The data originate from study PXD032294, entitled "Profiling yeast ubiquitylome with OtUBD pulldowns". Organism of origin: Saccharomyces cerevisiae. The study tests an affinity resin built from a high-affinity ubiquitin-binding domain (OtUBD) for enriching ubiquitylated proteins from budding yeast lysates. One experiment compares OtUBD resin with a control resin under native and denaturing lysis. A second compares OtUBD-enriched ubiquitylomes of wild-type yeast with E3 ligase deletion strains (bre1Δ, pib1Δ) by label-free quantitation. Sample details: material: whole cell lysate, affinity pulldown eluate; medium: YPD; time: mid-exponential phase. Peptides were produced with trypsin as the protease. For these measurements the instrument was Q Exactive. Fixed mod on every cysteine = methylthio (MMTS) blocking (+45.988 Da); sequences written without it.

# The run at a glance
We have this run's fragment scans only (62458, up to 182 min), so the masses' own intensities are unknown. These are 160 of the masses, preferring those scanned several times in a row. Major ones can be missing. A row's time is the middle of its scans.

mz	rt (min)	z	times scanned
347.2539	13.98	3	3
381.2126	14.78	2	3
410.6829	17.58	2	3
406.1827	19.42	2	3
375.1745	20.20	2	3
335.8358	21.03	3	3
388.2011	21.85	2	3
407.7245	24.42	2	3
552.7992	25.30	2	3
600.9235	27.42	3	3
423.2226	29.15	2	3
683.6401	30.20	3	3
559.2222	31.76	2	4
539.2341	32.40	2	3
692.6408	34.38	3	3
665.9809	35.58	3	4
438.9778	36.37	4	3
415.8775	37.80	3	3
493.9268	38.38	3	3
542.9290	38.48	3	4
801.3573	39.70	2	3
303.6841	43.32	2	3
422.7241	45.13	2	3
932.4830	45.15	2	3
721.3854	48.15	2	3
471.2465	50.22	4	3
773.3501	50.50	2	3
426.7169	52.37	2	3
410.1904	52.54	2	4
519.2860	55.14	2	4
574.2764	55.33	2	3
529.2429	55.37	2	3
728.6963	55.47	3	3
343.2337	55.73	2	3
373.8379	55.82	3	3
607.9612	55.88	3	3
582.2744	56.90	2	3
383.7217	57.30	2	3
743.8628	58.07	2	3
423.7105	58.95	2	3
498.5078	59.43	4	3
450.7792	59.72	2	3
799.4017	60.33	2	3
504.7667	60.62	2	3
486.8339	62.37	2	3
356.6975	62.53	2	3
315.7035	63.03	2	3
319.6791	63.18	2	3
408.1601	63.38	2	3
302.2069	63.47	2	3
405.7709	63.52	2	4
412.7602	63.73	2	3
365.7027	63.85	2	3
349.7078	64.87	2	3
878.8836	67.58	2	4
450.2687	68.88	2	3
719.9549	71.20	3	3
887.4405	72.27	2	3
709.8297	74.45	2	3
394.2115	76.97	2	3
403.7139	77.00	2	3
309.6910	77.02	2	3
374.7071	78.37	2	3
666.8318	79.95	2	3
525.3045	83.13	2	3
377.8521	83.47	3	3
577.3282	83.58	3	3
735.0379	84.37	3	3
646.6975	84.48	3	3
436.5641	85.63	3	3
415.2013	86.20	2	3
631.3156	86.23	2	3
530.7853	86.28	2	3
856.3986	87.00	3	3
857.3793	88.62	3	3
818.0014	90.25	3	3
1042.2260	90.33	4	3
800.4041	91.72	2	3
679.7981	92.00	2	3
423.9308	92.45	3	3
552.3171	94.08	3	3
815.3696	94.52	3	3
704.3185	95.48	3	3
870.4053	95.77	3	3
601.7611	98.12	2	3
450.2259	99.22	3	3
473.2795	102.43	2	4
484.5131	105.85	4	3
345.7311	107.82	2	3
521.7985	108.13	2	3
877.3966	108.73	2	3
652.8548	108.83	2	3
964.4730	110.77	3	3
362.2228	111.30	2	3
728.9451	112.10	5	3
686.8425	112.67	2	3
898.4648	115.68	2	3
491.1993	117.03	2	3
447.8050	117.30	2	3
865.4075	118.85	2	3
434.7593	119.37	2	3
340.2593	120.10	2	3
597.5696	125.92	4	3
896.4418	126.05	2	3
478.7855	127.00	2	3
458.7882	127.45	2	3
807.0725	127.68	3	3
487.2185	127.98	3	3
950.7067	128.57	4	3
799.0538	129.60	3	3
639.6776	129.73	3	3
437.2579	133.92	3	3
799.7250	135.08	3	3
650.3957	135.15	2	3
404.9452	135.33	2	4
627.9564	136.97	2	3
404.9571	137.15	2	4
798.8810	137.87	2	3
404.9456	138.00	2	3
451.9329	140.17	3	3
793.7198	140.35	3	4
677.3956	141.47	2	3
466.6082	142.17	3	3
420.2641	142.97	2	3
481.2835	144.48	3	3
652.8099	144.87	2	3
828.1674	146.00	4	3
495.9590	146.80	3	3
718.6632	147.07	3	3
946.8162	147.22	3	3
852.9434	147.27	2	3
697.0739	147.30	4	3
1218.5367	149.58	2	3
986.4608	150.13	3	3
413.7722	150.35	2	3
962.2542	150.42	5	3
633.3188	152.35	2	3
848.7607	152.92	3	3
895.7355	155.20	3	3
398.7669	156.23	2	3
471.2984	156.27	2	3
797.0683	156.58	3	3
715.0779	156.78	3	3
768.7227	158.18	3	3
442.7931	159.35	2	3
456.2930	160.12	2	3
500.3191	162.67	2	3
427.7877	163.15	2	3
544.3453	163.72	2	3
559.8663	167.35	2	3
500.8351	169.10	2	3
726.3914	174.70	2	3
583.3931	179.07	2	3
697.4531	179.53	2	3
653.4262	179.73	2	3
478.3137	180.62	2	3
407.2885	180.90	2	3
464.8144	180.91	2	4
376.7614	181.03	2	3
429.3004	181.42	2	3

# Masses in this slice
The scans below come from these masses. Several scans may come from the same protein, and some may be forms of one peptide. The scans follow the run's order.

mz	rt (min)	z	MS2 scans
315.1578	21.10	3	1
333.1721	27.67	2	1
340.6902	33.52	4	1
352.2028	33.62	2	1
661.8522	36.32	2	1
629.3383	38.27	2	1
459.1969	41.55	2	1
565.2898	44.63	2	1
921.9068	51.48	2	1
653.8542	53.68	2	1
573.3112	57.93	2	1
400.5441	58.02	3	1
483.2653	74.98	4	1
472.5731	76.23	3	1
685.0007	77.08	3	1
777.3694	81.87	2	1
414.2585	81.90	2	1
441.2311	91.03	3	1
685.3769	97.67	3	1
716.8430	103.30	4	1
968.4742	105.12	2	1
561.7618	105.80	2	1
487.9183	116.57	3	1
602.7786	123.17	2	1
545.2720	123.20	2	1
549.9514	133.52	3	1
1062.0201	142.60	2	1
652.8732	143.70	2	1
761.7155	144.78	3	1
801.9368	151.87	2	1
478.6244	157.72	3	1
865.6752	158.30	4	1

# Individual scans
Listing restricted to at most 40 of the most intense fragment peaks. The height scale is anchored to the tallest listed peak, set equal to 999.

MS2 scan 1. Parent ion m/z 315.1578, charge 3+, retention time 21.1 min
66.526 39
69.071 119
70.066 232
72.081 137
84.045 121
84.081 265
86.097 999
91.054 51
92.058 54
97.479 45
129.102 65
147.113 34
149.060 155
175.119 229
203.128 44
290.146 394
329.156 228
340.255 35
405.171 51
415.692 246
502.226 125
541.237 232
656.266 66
Peak labels: 70.066 is immonium P, 86.097 is immonium L/I, 175.119 is y1, 290.146 is y2, 329.156 is int. GRD, 405.171 is y3, 415.692 is y7^2, 502.226 is y4
Proposed peptide: IGRDPDDR
Confidence: confident
Alternatives: none found
From: Protein HLJ1 (HLJ1, P48353)

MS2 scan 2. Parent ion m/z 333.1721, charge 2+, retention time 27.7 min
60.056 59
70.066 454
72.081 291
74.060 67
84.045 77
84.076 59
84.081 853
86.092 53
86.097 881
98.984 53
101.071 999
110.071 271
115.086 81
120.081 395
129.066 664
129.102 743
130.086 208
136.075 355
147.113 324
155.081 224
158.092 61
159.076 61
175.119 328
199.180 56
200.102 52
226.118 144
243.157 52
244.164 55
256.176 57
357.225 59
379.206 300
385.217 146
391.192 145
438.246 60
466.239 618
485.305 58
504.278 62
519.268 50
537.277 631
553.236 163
Peak labels: 101.071 is a2, 120.081 is immonium F, 129.066 is b2, 158.092 is y1-NH3, 175.119 is y1, 200.102 is b3, 379.206 is y3, 466.239 is y4, 519.268 is y5-H2O, 537.277 is y5
Proposed peptide: GAASGFR
Confidence: fairly confident
Alternatives: none found
From: Protein HLJ1 (HLJ1, P48353)

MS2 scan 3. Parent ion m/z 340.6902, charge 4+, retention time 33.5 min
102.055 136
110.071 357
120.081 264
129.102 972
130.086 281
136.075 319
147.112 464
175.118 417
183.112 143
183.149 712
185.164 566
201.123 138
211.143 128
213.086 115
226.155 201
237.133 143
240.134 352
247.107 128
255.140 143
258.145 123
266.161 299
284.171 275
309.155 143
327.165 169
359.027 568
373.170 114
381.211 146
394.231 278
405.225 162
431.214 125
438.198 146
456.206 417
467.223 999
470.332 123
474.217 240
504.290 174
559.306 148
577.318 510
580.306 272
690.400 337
Peak labels: 102.055 is a1, 110.071 is immonium H, 129.102 is y1-H2O, 130.086 is y1-NH3, 147.112 is y1, 240.134 is b2-H2O, 258.145 is b2, 266.161 is y2-H2O, 284.171 is y2, 327.165 is b3-H2O, 394.231 is y7^2, 405.225 is int. PLGH, 431.214 is int. GHVH, 456.206 is b4-H2O, 474.217 is b4, 504.290 is int. PLGHV, 577.318 is y5, 690.400 is y6
Proposed peptide: EKSEVPLGHVHK
Confidence: confident
Alternatives: none found
From: Y' element ATP-dependent helicase protein 1 copy 5 (YRF1-5, P0CX21) (or a close relative)

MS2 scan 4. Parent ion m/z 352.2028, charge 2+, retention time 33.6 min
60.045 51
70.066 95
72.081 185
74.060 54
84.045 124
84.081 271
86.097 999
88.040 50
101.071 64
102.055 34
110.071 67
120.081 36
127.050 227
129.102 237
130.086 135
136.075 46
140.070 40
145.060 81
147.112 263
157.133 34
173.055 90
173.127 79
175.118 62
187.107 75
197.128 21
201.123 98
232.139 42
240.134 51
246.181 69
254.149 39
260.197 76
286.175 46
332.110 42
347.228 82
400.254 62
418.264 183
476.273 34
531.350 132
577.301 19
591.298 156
Peak labels: 72.081 is immonium V, 74.060 is immonium T, 84.081 is immonium K-NH3, 86.097 is immonium L/I, 88.040 is immonium D, 129.102 is y1-H2O, 130.086 is y1-NH3, 145.060 is a2, 147.112 is y1, 173.055 is b2, 201.123 is y4-NH3^2, 246.181 is y2, 286.175 is int. LAT, 347.228 is y3, 400.254 is y4-H2O, 418.264 is y4, 531.350 is y5
Proposed peptide: GDLATVK
Confidence: confident
Alternatives: none found
From: Palmitoyltransferase AKR1 (AKR1, P39010)

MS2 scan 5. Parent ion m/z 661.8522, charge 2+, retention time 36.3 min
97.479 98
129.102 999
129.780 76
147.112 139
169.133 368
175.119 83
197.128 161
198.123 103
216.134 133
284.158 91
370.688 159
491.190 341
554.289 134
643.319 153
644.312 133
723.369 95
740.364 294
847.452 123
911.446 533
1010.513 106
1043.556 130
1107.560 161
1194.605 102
Peak labels: 129.102 is y1-H2O, 147.112 is y1, 198.123 is b2-H2O, 216.134 is b2, 284.158 is int. SPV, 554.289 is y10^2, 723.369 is y6, 847.452 is y8-CH4SO, 911.446 is y8, 1010.513 is y9, 1107.560 is y10, 1194.605 is y11
Proposed peptide: KSPVSTSTM(ox)QIK
Confidence: confident
Alternatives: none found
From: Myo-inositol transporter 2 (ITR2, P30606)

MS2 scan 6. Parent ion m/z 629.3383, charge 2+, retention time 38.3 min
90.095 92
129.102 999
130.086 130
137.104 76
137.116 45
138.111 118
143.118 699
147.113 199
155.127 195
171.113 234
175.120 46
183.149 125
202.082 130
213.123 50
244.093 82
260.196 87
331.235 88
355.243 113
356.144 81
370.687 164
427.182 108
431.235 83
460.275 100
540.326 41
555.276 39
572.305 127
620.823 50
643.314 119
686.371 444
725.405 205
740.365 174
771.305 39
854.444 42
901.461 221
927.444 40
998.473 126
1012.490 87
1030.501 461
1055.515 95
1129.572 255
Peak labels: 129.102 is y1-H2O, 130.086 is y1-NH3, 147.113 is y1, 260.196 is y2, 331.235 is y3, 356.144 is int. PEE, 427.182 is int. PEEA, 460.275 is y4, 555.276 is b5-NH3, 572.305 is b5, 620.823 is precursor-NH3^2, 686.371 is y6, 901.461 is y8, 927.444 is b8, 998.473 is b9, 1012.490 is y9-H2O, 1030.501 is y9, 1129.572 is y10
Proposed peptide: KVESQPEEALK
Confidence: confident
Alternatives: none found
From: Y' element ATP-dependent helicase protein 1 copy 5 (YRF1-5, P0CX21) (or a close relative)

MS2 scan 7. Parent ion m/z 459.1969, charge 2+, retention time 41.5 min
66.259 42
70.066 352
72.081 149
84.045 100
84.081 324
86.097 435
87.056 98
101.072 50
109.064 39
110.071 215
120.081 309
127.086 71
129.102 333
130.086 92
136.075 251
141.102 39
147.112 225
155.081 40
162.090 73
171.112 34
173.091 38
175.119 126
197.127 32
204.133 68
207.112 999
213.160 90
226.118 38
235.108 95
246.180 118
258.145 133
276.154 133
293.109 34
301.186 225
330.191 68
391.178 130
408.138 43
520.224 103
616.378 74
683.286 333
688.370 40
Peak labels: 84.045 is immonium E-H2O, 84.081 is immonium K-NH3, 120.081 is immonium F, 129.102 is y1-H2O, 130.086 is y1-NH3, 136.075 is immonium Y, 147.112 is y1, 207.112 is a2, 235.108 is b2, 258.145 is y2-H2O, 276.154 is y2, 391.178 is y3, 408.138 is int. YED, 520.224 is y4, 683.286 is y5
Proposed peptide: SFYEDEK
Confidence: confident
Alternatives: none found
From: Y' element ATP-dependent helicase protein 1 copy 5 (YRF1-5, P0CX21) (or a close relative)

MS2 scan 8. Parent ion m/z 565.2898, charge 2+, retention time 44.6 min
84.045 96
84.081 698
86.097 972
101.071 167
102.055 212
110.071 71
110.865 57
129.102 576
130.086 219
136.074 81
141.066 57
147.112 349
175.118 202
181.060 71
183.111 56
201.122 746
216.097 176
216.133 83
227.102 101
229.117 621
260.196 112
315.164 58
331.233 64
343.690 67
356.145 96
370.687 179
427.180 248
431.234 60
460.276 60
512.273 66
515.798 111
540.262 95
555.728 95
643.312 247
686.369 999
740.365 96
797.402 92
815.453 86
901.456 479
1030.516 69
Against scan 6, the neutral mass is about 128.10 Da lighter. Shared peaks include scan 6's y1, y2, y3, y4, y6 and y8.
Peak labels: 84.045 is immonium E-H2O, 84.081 is immonium K-NH3, 86.097 is immonium L/I, 101.071 is immonium Q, 102.055 is immonium E, 129.102 is y1-H2O, 130.086 is y1-NH3, 147.112 is y1, 201.122 is a2, 216.097 is int. SQ, 227.102 is int. PE, 229.117 is b2, 260.196 is y2, 331.233 is y3, 343.690 is y6^2, 356.145 is int. PEE, 427.180 is b4-NH3, 460.276 is y4, 540.262 is int. PEEAL, 686.369 is y6, 797.402 is y7-NH3, 901.456 is y8
Proposed peptide: VESQPEEALK
Confidence: confident
Alternatives: none found
From: Y' element ATP-dependent helicase protein 1 copy 5 (YRF1-5, P0CX21) (or a close relative)

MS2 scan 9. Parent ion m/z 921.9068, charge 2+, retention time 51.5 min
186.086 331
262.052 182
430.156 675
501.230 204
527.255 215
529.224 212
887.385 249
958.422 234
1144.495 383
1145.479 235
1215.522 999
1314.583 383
Peak labels: 186.086 is b2, 430.156 is b4, 501.230 is a5, 527.255 is y4, 529.224 is b5, 887.385 is y8, 958.422 is y9, 1144.495 is y11, 1215.522 is y12, 1314.583 is y13
Proposed peptide: NAEDVVAGEAASSDHDQK
Confidence: fairly confident
Alternatives: none found
From: Y' element ATP-dependent helicase protein 1 copy 5 (YRF1-5, P0CX21) (or a close relative)

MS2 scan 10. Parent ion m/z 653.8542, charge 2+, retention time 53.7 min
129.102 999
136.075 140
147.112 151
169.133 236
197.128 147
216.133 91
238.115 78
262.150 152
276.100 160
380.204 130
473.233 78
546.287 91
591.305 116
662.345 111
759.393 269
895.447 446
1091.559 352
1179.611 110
Against scan 5, this peptide measures about 16.00 Da lighter. Recurring here: scan 5's b2 and y1. Shifted by that mass, divided by the ion's charge: that scan's y8 to 895.447, y10 to 1091.559, y10^2 to 546.287.
Peak labels: 129.102 is y1-H2O, 147.112 is y1, 216.133 is b2, 546.287 is y10^2, 895.447 is y8, 1091.559 is y10
Proposed peptide: KSPVSTSTMQIK
Confidence: fairly confident
Alternatives: none found
From: Myo-inositol transporter 2 (ITR2, P30606)

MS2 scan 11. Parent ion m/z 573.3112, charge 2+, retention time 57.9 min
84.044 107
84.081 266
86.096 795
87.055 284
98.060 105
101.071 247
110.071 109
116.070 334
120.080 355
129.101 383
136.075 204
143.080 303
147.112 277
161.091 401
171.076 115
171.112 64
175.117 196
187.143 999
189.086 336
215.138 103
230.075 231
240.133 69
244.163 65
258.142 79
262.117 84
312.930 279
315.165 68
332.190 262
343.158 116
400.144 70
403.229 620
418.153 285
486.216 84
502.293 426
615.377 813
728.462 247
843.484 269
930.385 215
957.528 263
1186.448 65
Peak labels: 84.044 is immonium Q-NH3, 84.081 is immonium K-NH3, 86.096 is immonium L/I, 87.055 is immonium N, 101.071 is immonium Q, 129.101 is y1-H2O, 147.112 is y1, 161.091 is a2, 171.076 is b2-H2O, 171.112 is int. VA, 189.086 is b2, 230.075 is int. ND, 258.142 is y2-NH3, 315.165 is y3-NH3, 332.190 is y3, 343.158 is int. NDI, 400.144 is b4-H2O, 403.229 is y4, 418.153 is b4, 502.293 is y5, 615.377 is y6, 728.462 is y7, 843.484 is y8, 957.528 is y9
Proposed peptide: STNDILVAGQK
Confidence: confident
Alternatives: none found
From: Y' element ATP-dependent helicase protein 1 copy 5 (YRF1-5, P0CX21) (or a close relative)

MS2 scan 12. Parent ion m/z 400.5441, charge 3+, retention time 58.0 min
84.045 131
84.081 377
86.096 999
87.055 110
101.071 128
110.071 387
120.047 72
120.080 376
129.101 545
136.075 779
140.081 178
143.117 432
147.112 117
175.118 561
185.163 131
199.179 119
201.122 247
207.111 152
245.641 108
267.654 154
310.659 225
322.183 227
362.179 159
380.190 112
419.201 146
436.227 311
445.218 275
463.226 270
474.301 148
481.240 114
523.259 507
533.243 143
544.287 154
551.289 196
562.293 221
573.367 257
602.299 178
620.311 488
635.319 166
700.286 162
Peak labels: 84.045 is immonium E-H2O, 86.096 is immonium L/I, 87.055 is immonium N, 110.071 is immonium H, 120.080 is immonium F, 175.118 is y1, 201.122 is int. TV, 310.659 is y5^2, 322.183 is y2, 362.179 is b3-H2O, 380.190 is b3, 419.201 is y3-NH3, 436.227 is y3, 463.226 is b4-H2O, 481.240 is b4, 523.259 is y4, 562.293 is b5-H2O, 602.299 is y5-H2O, 620.311 is y5
Proposed peptide: ELHTVPSNFR
Confidence: confident
Alternatives: none found
From: Myo-inositol transporter 2 (ITR2, P30606)

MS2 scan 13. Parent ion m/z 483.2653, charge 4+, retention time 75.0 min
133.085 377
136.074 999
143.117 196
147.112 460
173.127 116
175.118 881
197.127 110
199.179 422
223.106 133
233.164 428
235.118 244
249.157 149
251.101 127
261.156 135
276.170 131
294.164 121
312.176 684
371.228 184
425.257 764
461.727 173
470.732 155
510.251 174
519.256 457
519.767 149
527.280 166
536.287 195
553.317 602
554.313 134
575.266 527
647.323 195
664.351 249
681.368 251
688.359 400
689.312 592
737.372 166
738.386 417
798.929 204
Peak labels: 136.074 is immonium Y, 175.118 is y1, 197.127 is b2, 235.118 is int. PH, 294.164 is y2-H2O, 312.176 is y2, 425.257 is y3, 536.287 is y4-NH3, 553.317 is y4, 664.351 is y5-NH3, 681.368 is y5, 798.929 is y13^2
Proposed peptide: VPHDIRPGYTLQQLHR
Confidence: fairly confident
Alternatives: none found
From: Protein ERD1 (ERD1, P16151)

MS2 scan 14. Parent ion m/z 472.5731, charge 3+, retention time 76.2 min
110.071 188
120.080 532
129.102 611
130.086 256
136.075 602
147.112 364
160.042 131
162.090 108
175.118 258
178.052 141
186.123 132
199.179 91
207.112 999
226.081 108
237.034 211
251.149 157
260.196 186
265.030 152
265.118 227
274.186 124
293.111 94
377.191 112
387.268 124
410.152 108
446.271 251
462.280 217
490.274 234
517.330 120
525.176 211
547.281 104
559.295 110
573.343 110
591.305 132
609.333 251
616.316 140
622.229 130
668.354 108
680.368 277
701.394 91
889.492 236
Peak labels: 120.080 is immonium F, 129.102 is y1-H2O, 130.086 is y1-NH3, 136.075 is immonium Y, 147.112 is y1, 207.112 is a2, 260.196 is y2, 517.330 is y5, 591.305 is y10^2, 889.492 is y8
Proposed peptide: SFYEDEKSGLIK
Confidence: fairly confident
Alternatives: none found
From: Y' element ATP-dependent helicase protein 1 copy 5 (YRF1-5, P0CX21) (or a close relative)

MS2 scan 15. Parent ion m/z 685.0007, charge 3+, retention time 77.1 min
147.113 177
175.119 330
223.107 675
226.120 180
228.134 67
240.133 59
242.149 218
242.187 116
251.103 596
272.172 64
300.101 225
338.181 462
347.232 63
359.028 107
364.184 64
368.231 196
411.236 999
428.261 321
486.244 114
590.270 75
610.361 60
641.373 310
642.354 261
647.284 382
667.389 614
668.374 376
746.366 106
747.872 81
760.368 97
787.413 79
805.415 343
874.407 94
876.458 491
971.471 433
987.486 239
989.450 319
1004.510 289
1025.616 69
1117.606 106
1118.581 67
Peak labels: 175.119 is y1, 242.187 is b2, 338.181 is y2, 590.270 is y4, 647.284 is y5, 760.368 is y6, 874.407 is y7, 989.450 is y8
Proposed peptide: LKETSNYNIDNLGHDYR via the M+1 peak
Confidence: confident
Alternatives: none found
From: GPI ethanolamine phosphate transferase 3 (GPI13, Q07830)

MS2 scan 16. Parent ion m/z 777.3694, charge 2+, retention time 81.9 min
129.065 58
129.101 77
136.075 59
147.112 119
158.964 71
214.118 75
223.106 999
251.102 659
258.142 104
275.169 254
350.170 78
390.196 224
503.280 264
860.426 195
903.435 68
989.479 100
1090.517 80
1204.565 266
Peak labels: 129.101 is y1-H2O, 136.075 is immonium Y, 147.112 is y1, 214.118 is int. VN, 223.106 is a2, 251.102 is b2, 258.142 is y2-NH3, 275.169 is y2, 350.170 is b3, 390.196 is y3, 503.280 is y4, 860.426 is y7, 989.479 is y8, 1090.517 is y9, 1204.565 is y10
Proposed peptide: SYVNTEDEIIDQK
Confidence: confident
Alternatives: none found
From: Myo-inositol transporter 2 (ITR2, P30606)

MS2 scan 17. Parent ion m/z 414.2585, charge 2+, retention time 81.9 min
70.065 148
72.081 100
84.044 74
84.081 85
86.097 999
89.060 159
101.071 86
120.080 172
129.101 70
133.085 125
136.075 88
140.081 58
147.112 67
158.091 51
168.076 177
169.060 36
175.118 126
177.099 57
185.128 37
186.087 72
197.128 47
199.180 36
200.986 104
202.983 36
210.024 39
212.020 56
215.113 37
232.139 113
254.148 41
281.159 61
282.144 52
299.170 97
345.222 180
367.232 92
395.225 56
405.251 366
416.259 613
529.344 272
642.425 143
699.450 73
Peak labels: 84.044 is immonium Q-NH3, 86.097 is immonium L/I, 101.071 is a1, 158.091 is a2, 168.076 is b2-H2O, 169.060 is b2-NH3, 175.118 is y1, 185.128 is int. IA, 186.087 is b2, 215.113 is y2-NH3, 232.139 is y2, 281.159 is b3-H2O, 282.144 is b3-NH3, 299.170 is b3, 345.222 is y3, 395.225 is b4-NH3, 405.251 is precursor-H2O^2, 416.259 is y4, 529.344 is y5, 642.425 is y6, 699.450 is y7
Proposed peptide: QGLIALGR
Confidence: confident
Alternatives: none found
From: Y' element ATP-dependent helicase protein 1 copy 5 (YRF1-5, P0CX21) (or a close relative)

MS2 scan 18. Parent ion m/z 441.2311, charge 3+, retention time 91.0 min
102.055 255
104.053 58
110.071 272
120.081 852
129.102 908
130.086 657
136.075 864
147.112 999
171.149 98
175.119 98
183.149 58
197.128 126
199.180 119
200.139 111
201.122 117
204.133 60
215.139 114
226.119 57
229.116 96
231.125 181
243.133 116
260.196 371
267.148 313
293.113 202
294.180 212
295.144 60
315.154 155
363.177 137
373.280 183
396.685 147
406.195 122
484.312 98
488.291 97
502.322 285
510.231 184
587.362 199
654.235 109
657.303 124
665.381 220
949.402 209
Peak labels: 102.055 is immonium E, 110.071 is immonium H, 120.081 is immonium F, 129.102 is y1-H2O, 130.086 is y1-NH3, 136.075 is immonium Y, 147.112 is y1, 215.139 is int. EI-CO, 226.119 is b2-H2O, 243.133 is int. EI, 260.196 is y2, 293.113 is int. YE, 363.177 is b3-H2O, 373.280 is y3, 406.195 is int. YEI, 484.312 is y4-H2O, 502.322 is y4, 510.231 is b4, 657.303 is b5, 665.381 is y5, 949.402 is b7
Proposed peptide: DKHEFYEILK
Confidence: confident
Alternatives: none found
From: Protein HLJ1 (HLJ1, P48353)

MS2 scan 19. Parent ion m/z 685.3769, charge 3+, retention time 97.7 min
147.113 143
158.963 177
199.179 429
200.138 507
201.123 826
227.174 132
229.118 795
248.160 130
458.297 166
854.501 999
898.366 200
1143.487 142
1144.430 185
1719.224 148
Peak labels: 147.113 is y1, 201.123 is a2, 229.118 is b2, 248.160 is y2, 458.297 is y4, 854.501 is y8
Proposed peptide: VEELSSLNQSIPGKNPITK
Confidence: fairly confident
Alternatives: none found
From: Myo-inositol transporter 2 (ITR2, P30606)

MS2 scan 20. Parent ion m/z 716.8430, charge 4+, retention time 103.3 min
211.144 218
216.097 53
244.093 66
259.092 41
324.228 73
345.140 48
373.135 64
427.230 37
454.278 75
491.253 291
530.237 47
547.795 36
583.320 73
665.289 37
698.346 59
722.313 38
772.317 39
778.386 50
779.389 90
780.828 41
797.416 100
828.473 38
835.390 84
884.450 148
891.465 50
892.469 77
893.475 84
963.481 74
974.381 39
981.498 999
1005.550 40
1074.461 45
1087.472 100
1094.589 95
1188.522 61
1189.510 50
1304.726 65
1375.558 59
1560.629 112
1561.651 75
Peak labels: 211.144 is int. PI, 216.097 is int. TN, 244.093 is int. NE, 259.092 is int. EE, 324.228 is int. PII, 345.140 is int. TNE, 373.135 is int. NEE, 454.278 is y4, 491.253 is y9^2, 547.795 is y10^2, 583.320 is y5, 665.289 is int. PSVDEH, 698.346 is y6, 772.317 is b15-NH3^2, 780.828 is b15^2, 797.416 is y7, 884.450 is y8, 963.481 is y9-H2O, 974.381 is b10, 981.498 is y9, 1087.472 is b11, 1094.589 is y10, 1188.522 is b12, 1304.726 is y12, 1560.629 is b15
Proposed peptide: GGAGDEEDRSITNEEPIIPSVDEHGLK
Confidence: fairly confident
Alternatives: none found
From: Y' element ATP-dependent helicase protein 1 copy 5 (YRF1-5, P0CX21) (or a close relative)

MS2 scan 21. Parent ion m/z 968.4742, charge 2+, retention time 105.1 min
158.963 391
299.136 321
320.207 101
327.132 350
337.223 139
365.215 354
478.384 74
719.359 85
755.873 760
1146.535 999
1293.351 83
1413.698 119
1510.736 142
Peak labels: 299.136 is a2, 327.132 is b2, 365.215 is int. PPGI, 719.359 is y6, 755.873 is y14^2, 1146.535 is y10, 1413.698 is y13, 1510.736 is y14
Proposed peptide: YYVPPGIPTNDTSNLER
Confidence: fairly confident
Alternatives: none found
From: Myosin tail region-interacting protein MTI1 (BBC1, P47068)

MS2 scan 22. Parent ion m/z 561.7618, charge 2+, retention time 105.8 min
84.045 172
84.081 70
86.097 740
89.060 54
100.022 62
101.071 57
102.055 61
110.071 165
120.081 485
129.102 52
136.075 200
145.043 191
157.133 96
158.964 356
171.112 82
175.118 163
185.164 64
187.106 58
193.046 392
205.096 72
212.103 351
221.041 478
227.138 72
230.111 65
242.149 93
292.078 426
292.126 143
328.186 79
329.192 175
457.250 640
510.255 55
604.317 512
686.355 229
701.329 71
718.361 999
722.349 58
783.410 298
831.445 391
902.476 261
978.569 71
Peak labels: 86.097 is immonium L/I, 120.081 is immonium F, 175.118 is y1, 193.046 is a2, 205.096 is int. FG, 221.041 is b2, 292.078 is b3, 329.192 is y3, 457.250 is y5, 604.317 is y6, 701.329 is y7-NH3, 718.361 is y7, 831.445 is y8, 902.476 is y9
Proposed peptide: ACALNFGAGPR
Confidence: confident
Alternatives: none found
From: Y' element ATP-dependent helicase protein 1 copy 5 (YRF1-5, P0CX21) (or a close relative)

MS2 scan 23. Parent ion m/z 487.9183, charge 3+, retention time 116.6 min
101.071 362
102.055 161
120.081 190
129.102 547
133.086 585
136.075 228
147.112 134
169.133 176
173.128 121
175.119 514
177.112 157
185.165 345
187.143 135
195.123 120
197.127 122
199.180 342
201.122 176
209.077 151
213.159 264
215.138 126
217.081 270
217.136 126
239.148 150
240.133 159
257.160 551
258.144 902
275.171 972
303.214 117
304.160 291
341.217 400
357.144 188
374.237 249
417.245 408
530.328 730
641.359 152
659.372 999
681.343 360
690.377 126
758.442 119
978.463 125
Peak labels: 102.055 is immonium E, 175.119 is y1, 217.081 is b2, 304.160 is y2, 417.245 is y3, 530.328 is y4, 641.359 is y5-H2O, 659.372 is y5, 758.442 is y6
Proposed peptide: TDLSADTVELIER
Confidence: confident
Alternatives: none found
From: Y' element ATP-dependent helicase protein 1 copy 5 (YRF1-5, P0CX21) (or a close relative)

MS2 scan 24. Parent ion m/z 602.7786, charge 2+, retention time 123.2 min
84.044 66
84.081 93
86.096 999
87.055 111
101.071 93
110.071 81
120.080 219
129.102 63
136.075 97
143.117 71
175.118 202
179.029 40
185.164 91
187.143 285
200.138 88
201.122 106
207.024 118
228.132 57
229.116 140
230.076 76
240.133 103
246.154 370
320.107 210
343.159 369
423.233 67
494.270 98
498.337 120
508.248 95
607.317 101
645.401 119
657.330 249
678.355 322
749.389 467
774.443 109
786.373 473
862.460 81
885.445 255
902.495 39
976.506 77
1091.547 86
Peak labels: 84.044 is immonium E-H2O, 86.096 is immonium L/I, 120.080 is immonium F, 136.075 is immonium Y, 175.118 is y1, 179.029 is a2, 201.122 is int. VE-CO, 207.024 is b2, 229.116 is int. VE, 320.107 is b3, 423.233 is y3, 494.270 is y4, 657.330 is y5, 786.373 is y6, 885.445 is y7
Proposed peptide: GCLVEYATFR
Confidence: confident
Alternatives: none found
From: Y' element ATP-dependent helicase protein 1 copy 5 (YRF1-5, P0CX21) (or a close relative)

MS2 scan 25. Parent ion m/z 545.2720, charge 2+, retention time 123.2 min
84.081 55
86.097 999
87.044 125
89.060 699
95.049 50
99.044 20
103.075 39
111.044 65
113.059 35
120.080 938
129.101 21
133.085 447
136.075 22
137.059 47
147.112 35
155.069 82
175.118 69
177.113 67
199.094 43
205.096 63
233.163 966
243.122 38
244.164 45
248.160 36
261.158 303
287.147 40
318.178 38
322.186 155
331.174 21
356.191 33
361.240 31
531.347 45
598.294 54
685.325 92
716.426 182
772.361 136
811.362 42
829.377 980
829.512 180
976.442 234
Peak labels: 86.097 is immonium L/I, 120.080 is immonium F, 175.118 is y1, 205.096 is int. FG, 233.163 is a2, 261.158 is b2, 318.178 is b3, 322.186 is y2, 598.294 is y4, 685.325 is y5, 772.361 is y6, 811.362 is y7-H2O, 829.377 is y7, 976.442 is y8
Proposed peptide: LFGSSFEFR
Confidence: confident
Alternatives: none found
From: Y' element ATP-dependent helicase protein 1 copy 5 (YRF1-5, P0CX21) (or a close relative)
Another precursor seems to contribute: LFLGQGLITK, 2+, precursor 545.34. Ions: 147.112 is y1, 248.160 is y2, 361.240 is y3, 531.347 is y5, 716.426 is y7, 829.512 is y8

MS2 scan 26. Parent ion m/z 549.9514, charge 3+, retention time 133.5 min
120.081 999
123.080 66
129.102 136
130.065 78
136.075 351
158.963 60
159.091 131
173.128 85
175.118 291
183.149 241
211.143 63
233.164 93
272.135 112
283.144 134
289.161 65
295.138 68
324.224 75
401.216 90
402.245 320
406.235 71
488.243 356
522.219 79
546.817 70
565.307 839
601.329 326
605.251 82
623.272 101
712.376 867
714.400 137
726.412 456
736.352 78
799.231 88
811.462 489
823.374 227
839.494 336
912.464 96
Peak labels: 120.081 is immonium F, 136.075 is immonium Y, 175.118 is y1, 272.135 is y2-NH3, 289.161 is y2, 402.245 is y3, 522.219 is b4, 565.307 is y4, 605.251 is b5-H2O, 623.272 is b5, 712.376 is y5, 736.352 is b6, 823.374 is b7
Proposed peptide: KDYDTLSLFYLNR
Confidence: confident
Alternatives: none found
From: Y' element ATP-dependent helicase protein 1 copy 5 (YRF1-5, P0CX21) (or a close relative)

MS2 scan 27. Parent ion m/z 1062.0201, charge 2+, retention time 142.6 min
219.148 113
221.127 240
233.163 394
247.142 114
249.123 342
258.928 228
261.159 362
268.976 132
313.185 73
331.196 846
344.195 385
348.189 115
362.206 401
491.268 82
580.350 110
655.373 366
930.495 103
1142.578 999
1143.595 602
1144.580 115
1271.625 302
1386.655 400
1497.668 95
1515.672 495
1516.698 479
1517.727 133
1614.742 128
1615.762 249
Peak labels: 219.148 is int. FV-CO, 221.127 is int. TF-CO, 233.163 is a2, 247.142 is int. FV, 249.123 is int. TF, 261.159 is b2, 313.185 is y3-H2O, 331.196 is y3, 344.195 is b3-H2O, 348.189 is int. TFV, 362.206 is b3, 491.268 is b4-H2O, 580.350 is y6-H2O, 655.373 is y7, 930.495 is y9, 1142.578 is y11, 1271.625 is y12, 1386.655 is y13, 1497.668 is y14-H2O, 1515.672 is y14, 1614.742 is y15
Proposed peptide: FLTFVEDEPDFQGGPIPSK
Confidence: confident
Alternatives: none found
From: Y' element ATP-dependent helicase protein 1 copy 5 (YRF1-5, P0CX21) (or a close relative)

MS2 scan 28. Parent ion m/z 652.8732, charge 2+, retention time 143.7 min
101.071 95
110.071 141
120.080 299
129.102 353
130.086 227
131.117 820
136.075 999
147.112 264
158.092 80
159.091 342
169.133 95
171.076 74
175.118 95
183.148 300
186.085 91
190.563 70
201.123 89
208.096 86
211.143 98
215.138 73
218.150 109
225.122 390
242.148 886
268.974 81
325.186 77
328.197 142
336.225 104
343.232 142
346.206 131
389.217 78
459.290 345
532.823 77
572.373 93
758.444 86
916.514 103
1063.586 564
Peak labels: 101.071 is immonium Q, 120.080 is immonium F, 129.102 is y1-H2O, 130.086 is y1-NH3, 147.112 is y1, 159.091 is immonium W, 201.123 is y2-NH3, 218.150 is y2, 225.122 is b2-NH3, 242.148 is b2, 328.197 is y3-H2O, 346.206 is y3, 389.217 is b3, 459.290 is y4, 572.373 is y5, 758.444 is y6, 916.514 is y8, 1063.586 is y9
Proposed peptide: LQFGTWIIQAK
Confidence: confident
Alternatives: none found
From: Putative glycosyltransferase HOC1 (HOC1, P47124)

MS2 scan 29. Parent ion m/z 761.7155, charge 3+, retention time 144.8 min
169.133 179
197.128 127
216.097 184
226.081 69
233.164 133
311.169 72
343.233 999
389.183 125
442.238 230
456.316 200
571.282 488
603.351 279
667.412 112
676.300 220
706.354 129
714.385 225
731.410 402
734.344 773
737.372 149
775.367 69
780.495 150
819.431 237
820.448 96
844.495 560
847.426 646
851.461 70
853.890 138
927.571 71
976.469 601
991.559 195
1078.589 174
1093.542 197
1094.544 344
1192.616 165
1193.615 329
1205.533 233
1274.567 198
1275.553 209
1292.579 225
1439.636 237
Peak labels: 169.133 is int. PV-CO, 197.128 is int. PV, 343.233 is y3, 389.183 is int. LQM(ox), 442.238 is b4, 456.316 is y4, 571.282 is b5, 603.351 is y5, 667.412 is y6-CH4SO, 706.354 is a6, 714.385 is y6-NH3, 731.410 is y6, 734.344 is b6, 780.495 is y7-CH4SO, 819.431 is a7, 844.495 is y7, 847.426 is b7, 976.469 is b8, 991.559 is y8, 1078.589 is y9, 1193.615 is y10, 1205.533 is b10, 1274.567 is b11-H2O, 1275.553 is b11-NH3, 1292.579 is b11, 1439.636 is b12
Proposed peptide: RGIDEYLENDSFLQM(ox)IPVK
Confidence: confident
Alternatives: none found
From: Y' element ATP-dependent helicase protein 1 copy 5 (YRF1-5, P0CX21) (or a close relative)

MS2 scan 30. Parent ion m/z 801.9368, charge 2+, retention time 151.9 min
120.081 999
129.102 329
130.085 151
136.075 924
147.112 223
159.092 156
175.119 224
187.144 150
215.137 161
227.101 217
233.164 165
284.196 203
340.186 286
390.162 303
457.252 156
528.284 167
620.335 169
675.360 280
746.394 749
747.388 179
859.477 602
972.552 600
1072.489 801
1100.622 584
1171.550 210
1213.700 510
Peak labels: 120.081 is immonium F, 136.075 is immonium Y, 175.119 is y1, 227.101 is int. PE, 340.186 is int. PEL, 390.162 is b3, 457.252 is y4, 528.284 is y5, 675.360 is y6, 746.394 is y7, 859.477 is y8, 972.552 is y9, 1100.622 is y10, 1213.700 is y11
Proposed peptide: YPELQLLAFAGPQR
Confidence: confident
Alternatives: none found
From: Y' element ATP-dependent helicase protein 1 copy 5 (YRF1-5, P0CX21) (or a close relative)

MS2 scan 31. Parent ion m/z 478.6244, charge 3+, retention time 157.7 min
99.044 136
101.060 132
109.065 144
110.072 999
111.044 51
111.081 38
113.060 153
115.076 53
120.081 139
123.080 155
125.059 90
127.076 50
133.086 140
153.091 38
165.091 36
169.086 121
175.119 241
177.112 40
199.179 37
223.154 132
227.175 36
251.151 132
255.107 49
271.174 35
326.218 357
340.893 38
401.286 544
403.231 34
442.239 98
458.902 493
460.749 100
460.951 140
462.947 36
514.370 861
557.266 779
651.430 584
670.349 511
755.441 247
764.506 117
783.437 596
Peak labels: 110.072 is immonium H, 175.119 is y1, 199.179 is int. IL-CO, 223.154 is int. LH-CO, 227.175 is int. IL, 251.151 is int. LH, 255.107 is b2-NH3, 271.174 is y2-NH3, 326.218 is y5^2, 401.286 is y3, 442.239 is b4, 460.749 is b8^2, 514.370 is y4, 557.266 is b5, 651.430 is y5, 670.349 is b6, 755.441 is a7, 764.506 is y6, 783.437 is b7
Proposed peptide: DRLGDILHIILR
Confidence: confident
Alternatives: none found
From: Y' element ATP-dependent helicase protein 1 copy 5 (YRF1-5, P0CX21) (or a close relative)

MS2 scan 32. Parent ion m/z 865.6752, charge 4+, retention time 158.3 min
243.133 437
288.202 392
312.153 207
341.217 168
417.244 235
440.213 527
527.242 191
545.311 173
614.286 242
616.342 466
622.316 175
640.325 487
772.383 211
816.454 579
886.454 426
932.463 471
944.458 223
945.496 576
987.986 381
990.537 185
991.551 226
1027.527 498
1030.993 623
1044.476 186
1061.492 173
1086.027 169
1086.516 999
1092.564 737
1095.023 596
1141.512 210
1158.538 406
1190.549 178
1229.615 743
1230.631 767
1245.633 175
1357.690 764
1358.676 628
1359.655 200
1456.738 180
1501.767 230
Peak labels: 243.133 is b2, 288.202 is y2, 312.153 is b3-H2O, 341.217 is int. LVQ, 417.244 is y3, 440.213 is b4-H2O, 527.242 is b5-H2O, 545.311 is y4, 616.342 is y5, 640.325 is b6-H2O, 772.383 is b7, 816.454 is y7, 886.454 is y15^2, 945.496 is y8, 1030.993 is y18^2, 1044.476 is b10, 1086.027 is y19-H2O^2, 1086.516 is y19-NH3^2, 1092.564 is y9, 1095.023 is y19^2, 1141.512 is b11-NH3, 1158.538 is b11, 1229.615 is y10, 1357.690 is y11, 1456.738 is y12
Proposed peptide: EISQSINSANNIQSSDSDLVQHFESLAQEIR
Confidence: confident
Alternatives: none found
From: Putative glycosyltransferase HOC1 (HOC1, P47124)

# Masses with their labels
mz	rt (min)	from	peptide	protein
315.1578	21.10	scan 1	IGRDPDDR	HLJ1
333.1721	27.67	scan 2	GAASGFR	HLJ1
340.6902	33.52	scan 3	EKSEVPLGHVHK	YRF1-5 (or a close relative)
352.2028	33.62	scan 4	GDLATVK	AKR1
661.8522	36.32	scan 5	KSPVSTSTM(ox)QIK	ITR2
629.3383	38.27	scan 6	KVESQPEEALK	YRF1-5 (or a close relative)
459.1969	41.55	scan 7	SFYEDEK	YRF1-5 (or a close relative)
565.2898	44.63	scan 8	VESQPEEALK	YRF1-5 (or a close relative)
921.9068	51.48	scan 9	NAEDVVAGEAASSDHDQK	YRF1-5 (or a close relative)
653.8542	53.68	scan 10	KSPVSTSTMQIK	ITR2
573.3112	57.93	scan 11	STNDILVAGQK	YRF1-5 (or a close relative)
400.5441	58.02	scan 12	ELHTVPSNFR	ITR2
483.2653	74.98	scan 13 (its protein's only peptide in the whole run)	VPHDIRPGYTLQQLHR	ERD1 (rests on one peptide)
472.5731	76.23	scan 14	SFYEDEKSGLIK	YRF1-5 (or a close relative)
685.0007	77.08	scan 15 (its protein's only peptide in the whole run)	LKETSNYNIDNLGHDYR via the M+1 peak	GPI13 (rests on one peptide)
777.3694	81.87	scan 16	SYVNTEDEIIDQK	ITR2
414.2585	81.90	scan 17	QGLIALGR	YRF1-5 (or a close relative)
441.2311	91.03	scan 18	DKHEFYEILK	HLJ1
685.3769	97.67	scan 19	VEELSSLNQSIPGKNPITK	ITR2
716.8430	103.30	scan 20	GGAGDEEDRSITNEEPIIPSVDEHGLK	YRF1-5 (or a close relative)
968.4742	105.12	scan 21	YYVPPGIPTNDTSNLER	BBC1
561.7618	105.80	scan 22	ACALNFGAGPR	YRF1-5 (or a close relative)
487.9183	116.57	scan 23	TDLSADTVELIER	YRF1-5 (or a close relative)
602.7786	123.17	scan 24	GCLVEYATFR	YRF1-5 (or a close relative)
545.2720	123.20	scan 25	LFGSSFEFR	YRF1-5 (or a close relative)
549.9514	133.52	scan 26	KDYDTLSLFYLNR	YRF1-5 (or a close relative)
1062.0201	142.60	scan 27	FLTFVEDEPDFQGGPIPSK	YRF1-5 (or a close relative)
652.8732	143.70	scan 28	LQFGTWIIQAK	HOC1
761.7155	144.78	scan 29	RGIDEYLENDSFLQM(ox)IPVK	YRF1-5 (or a close relative)
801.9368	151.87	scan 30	YPELQLLAFAGPQR	YRF1-5 (or a close relative)
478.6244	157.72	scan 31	DRLGDILHIILR	YRF1-5 (or a close relative)
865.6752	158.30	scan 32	EISQSINSANNIQSSDSDLVQHFESLAQEIR	HOC1

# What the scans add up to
- Scans 1, 2 and 18: 3 peptides of Protein HLJ1 (HLJ1, P48353). These scans cover residues 18-27, 84-91 and 97-103 of its 224 residues.
- Scans 3, 6, 7, 8, 9, 11, 14, 17, 20, 22, 23, 24, 25, 26, 27, 29, 30 and 31: 18 peptides of Y' element ATP-dependent helicase protein 1 copy 5 (YRF1-5, P0CX21). These scans cover residues 45-56, 87-105, 130-142, 259-308, 445-463, 512-525, 623-632, 653-660, 737-754, 768-787, 1006-1017, 1021-1031 and 1193-1205 of its 1796 residues. Each could also come from a close relative.
- Scans 5, 10, 12, 16 and 19: 4 peptides of Myo-inositol transporter 2 (ITR2, P30606). These scans cover residues 61-72, 312-343 and 350-359 of its 609 residues.
- Scans 28 and 32: 2 peptides of Putative glycosyltransferase HOC1 (HOC1, P47124). These scans cover residues 51-81 and 261-271 of its 396 residues.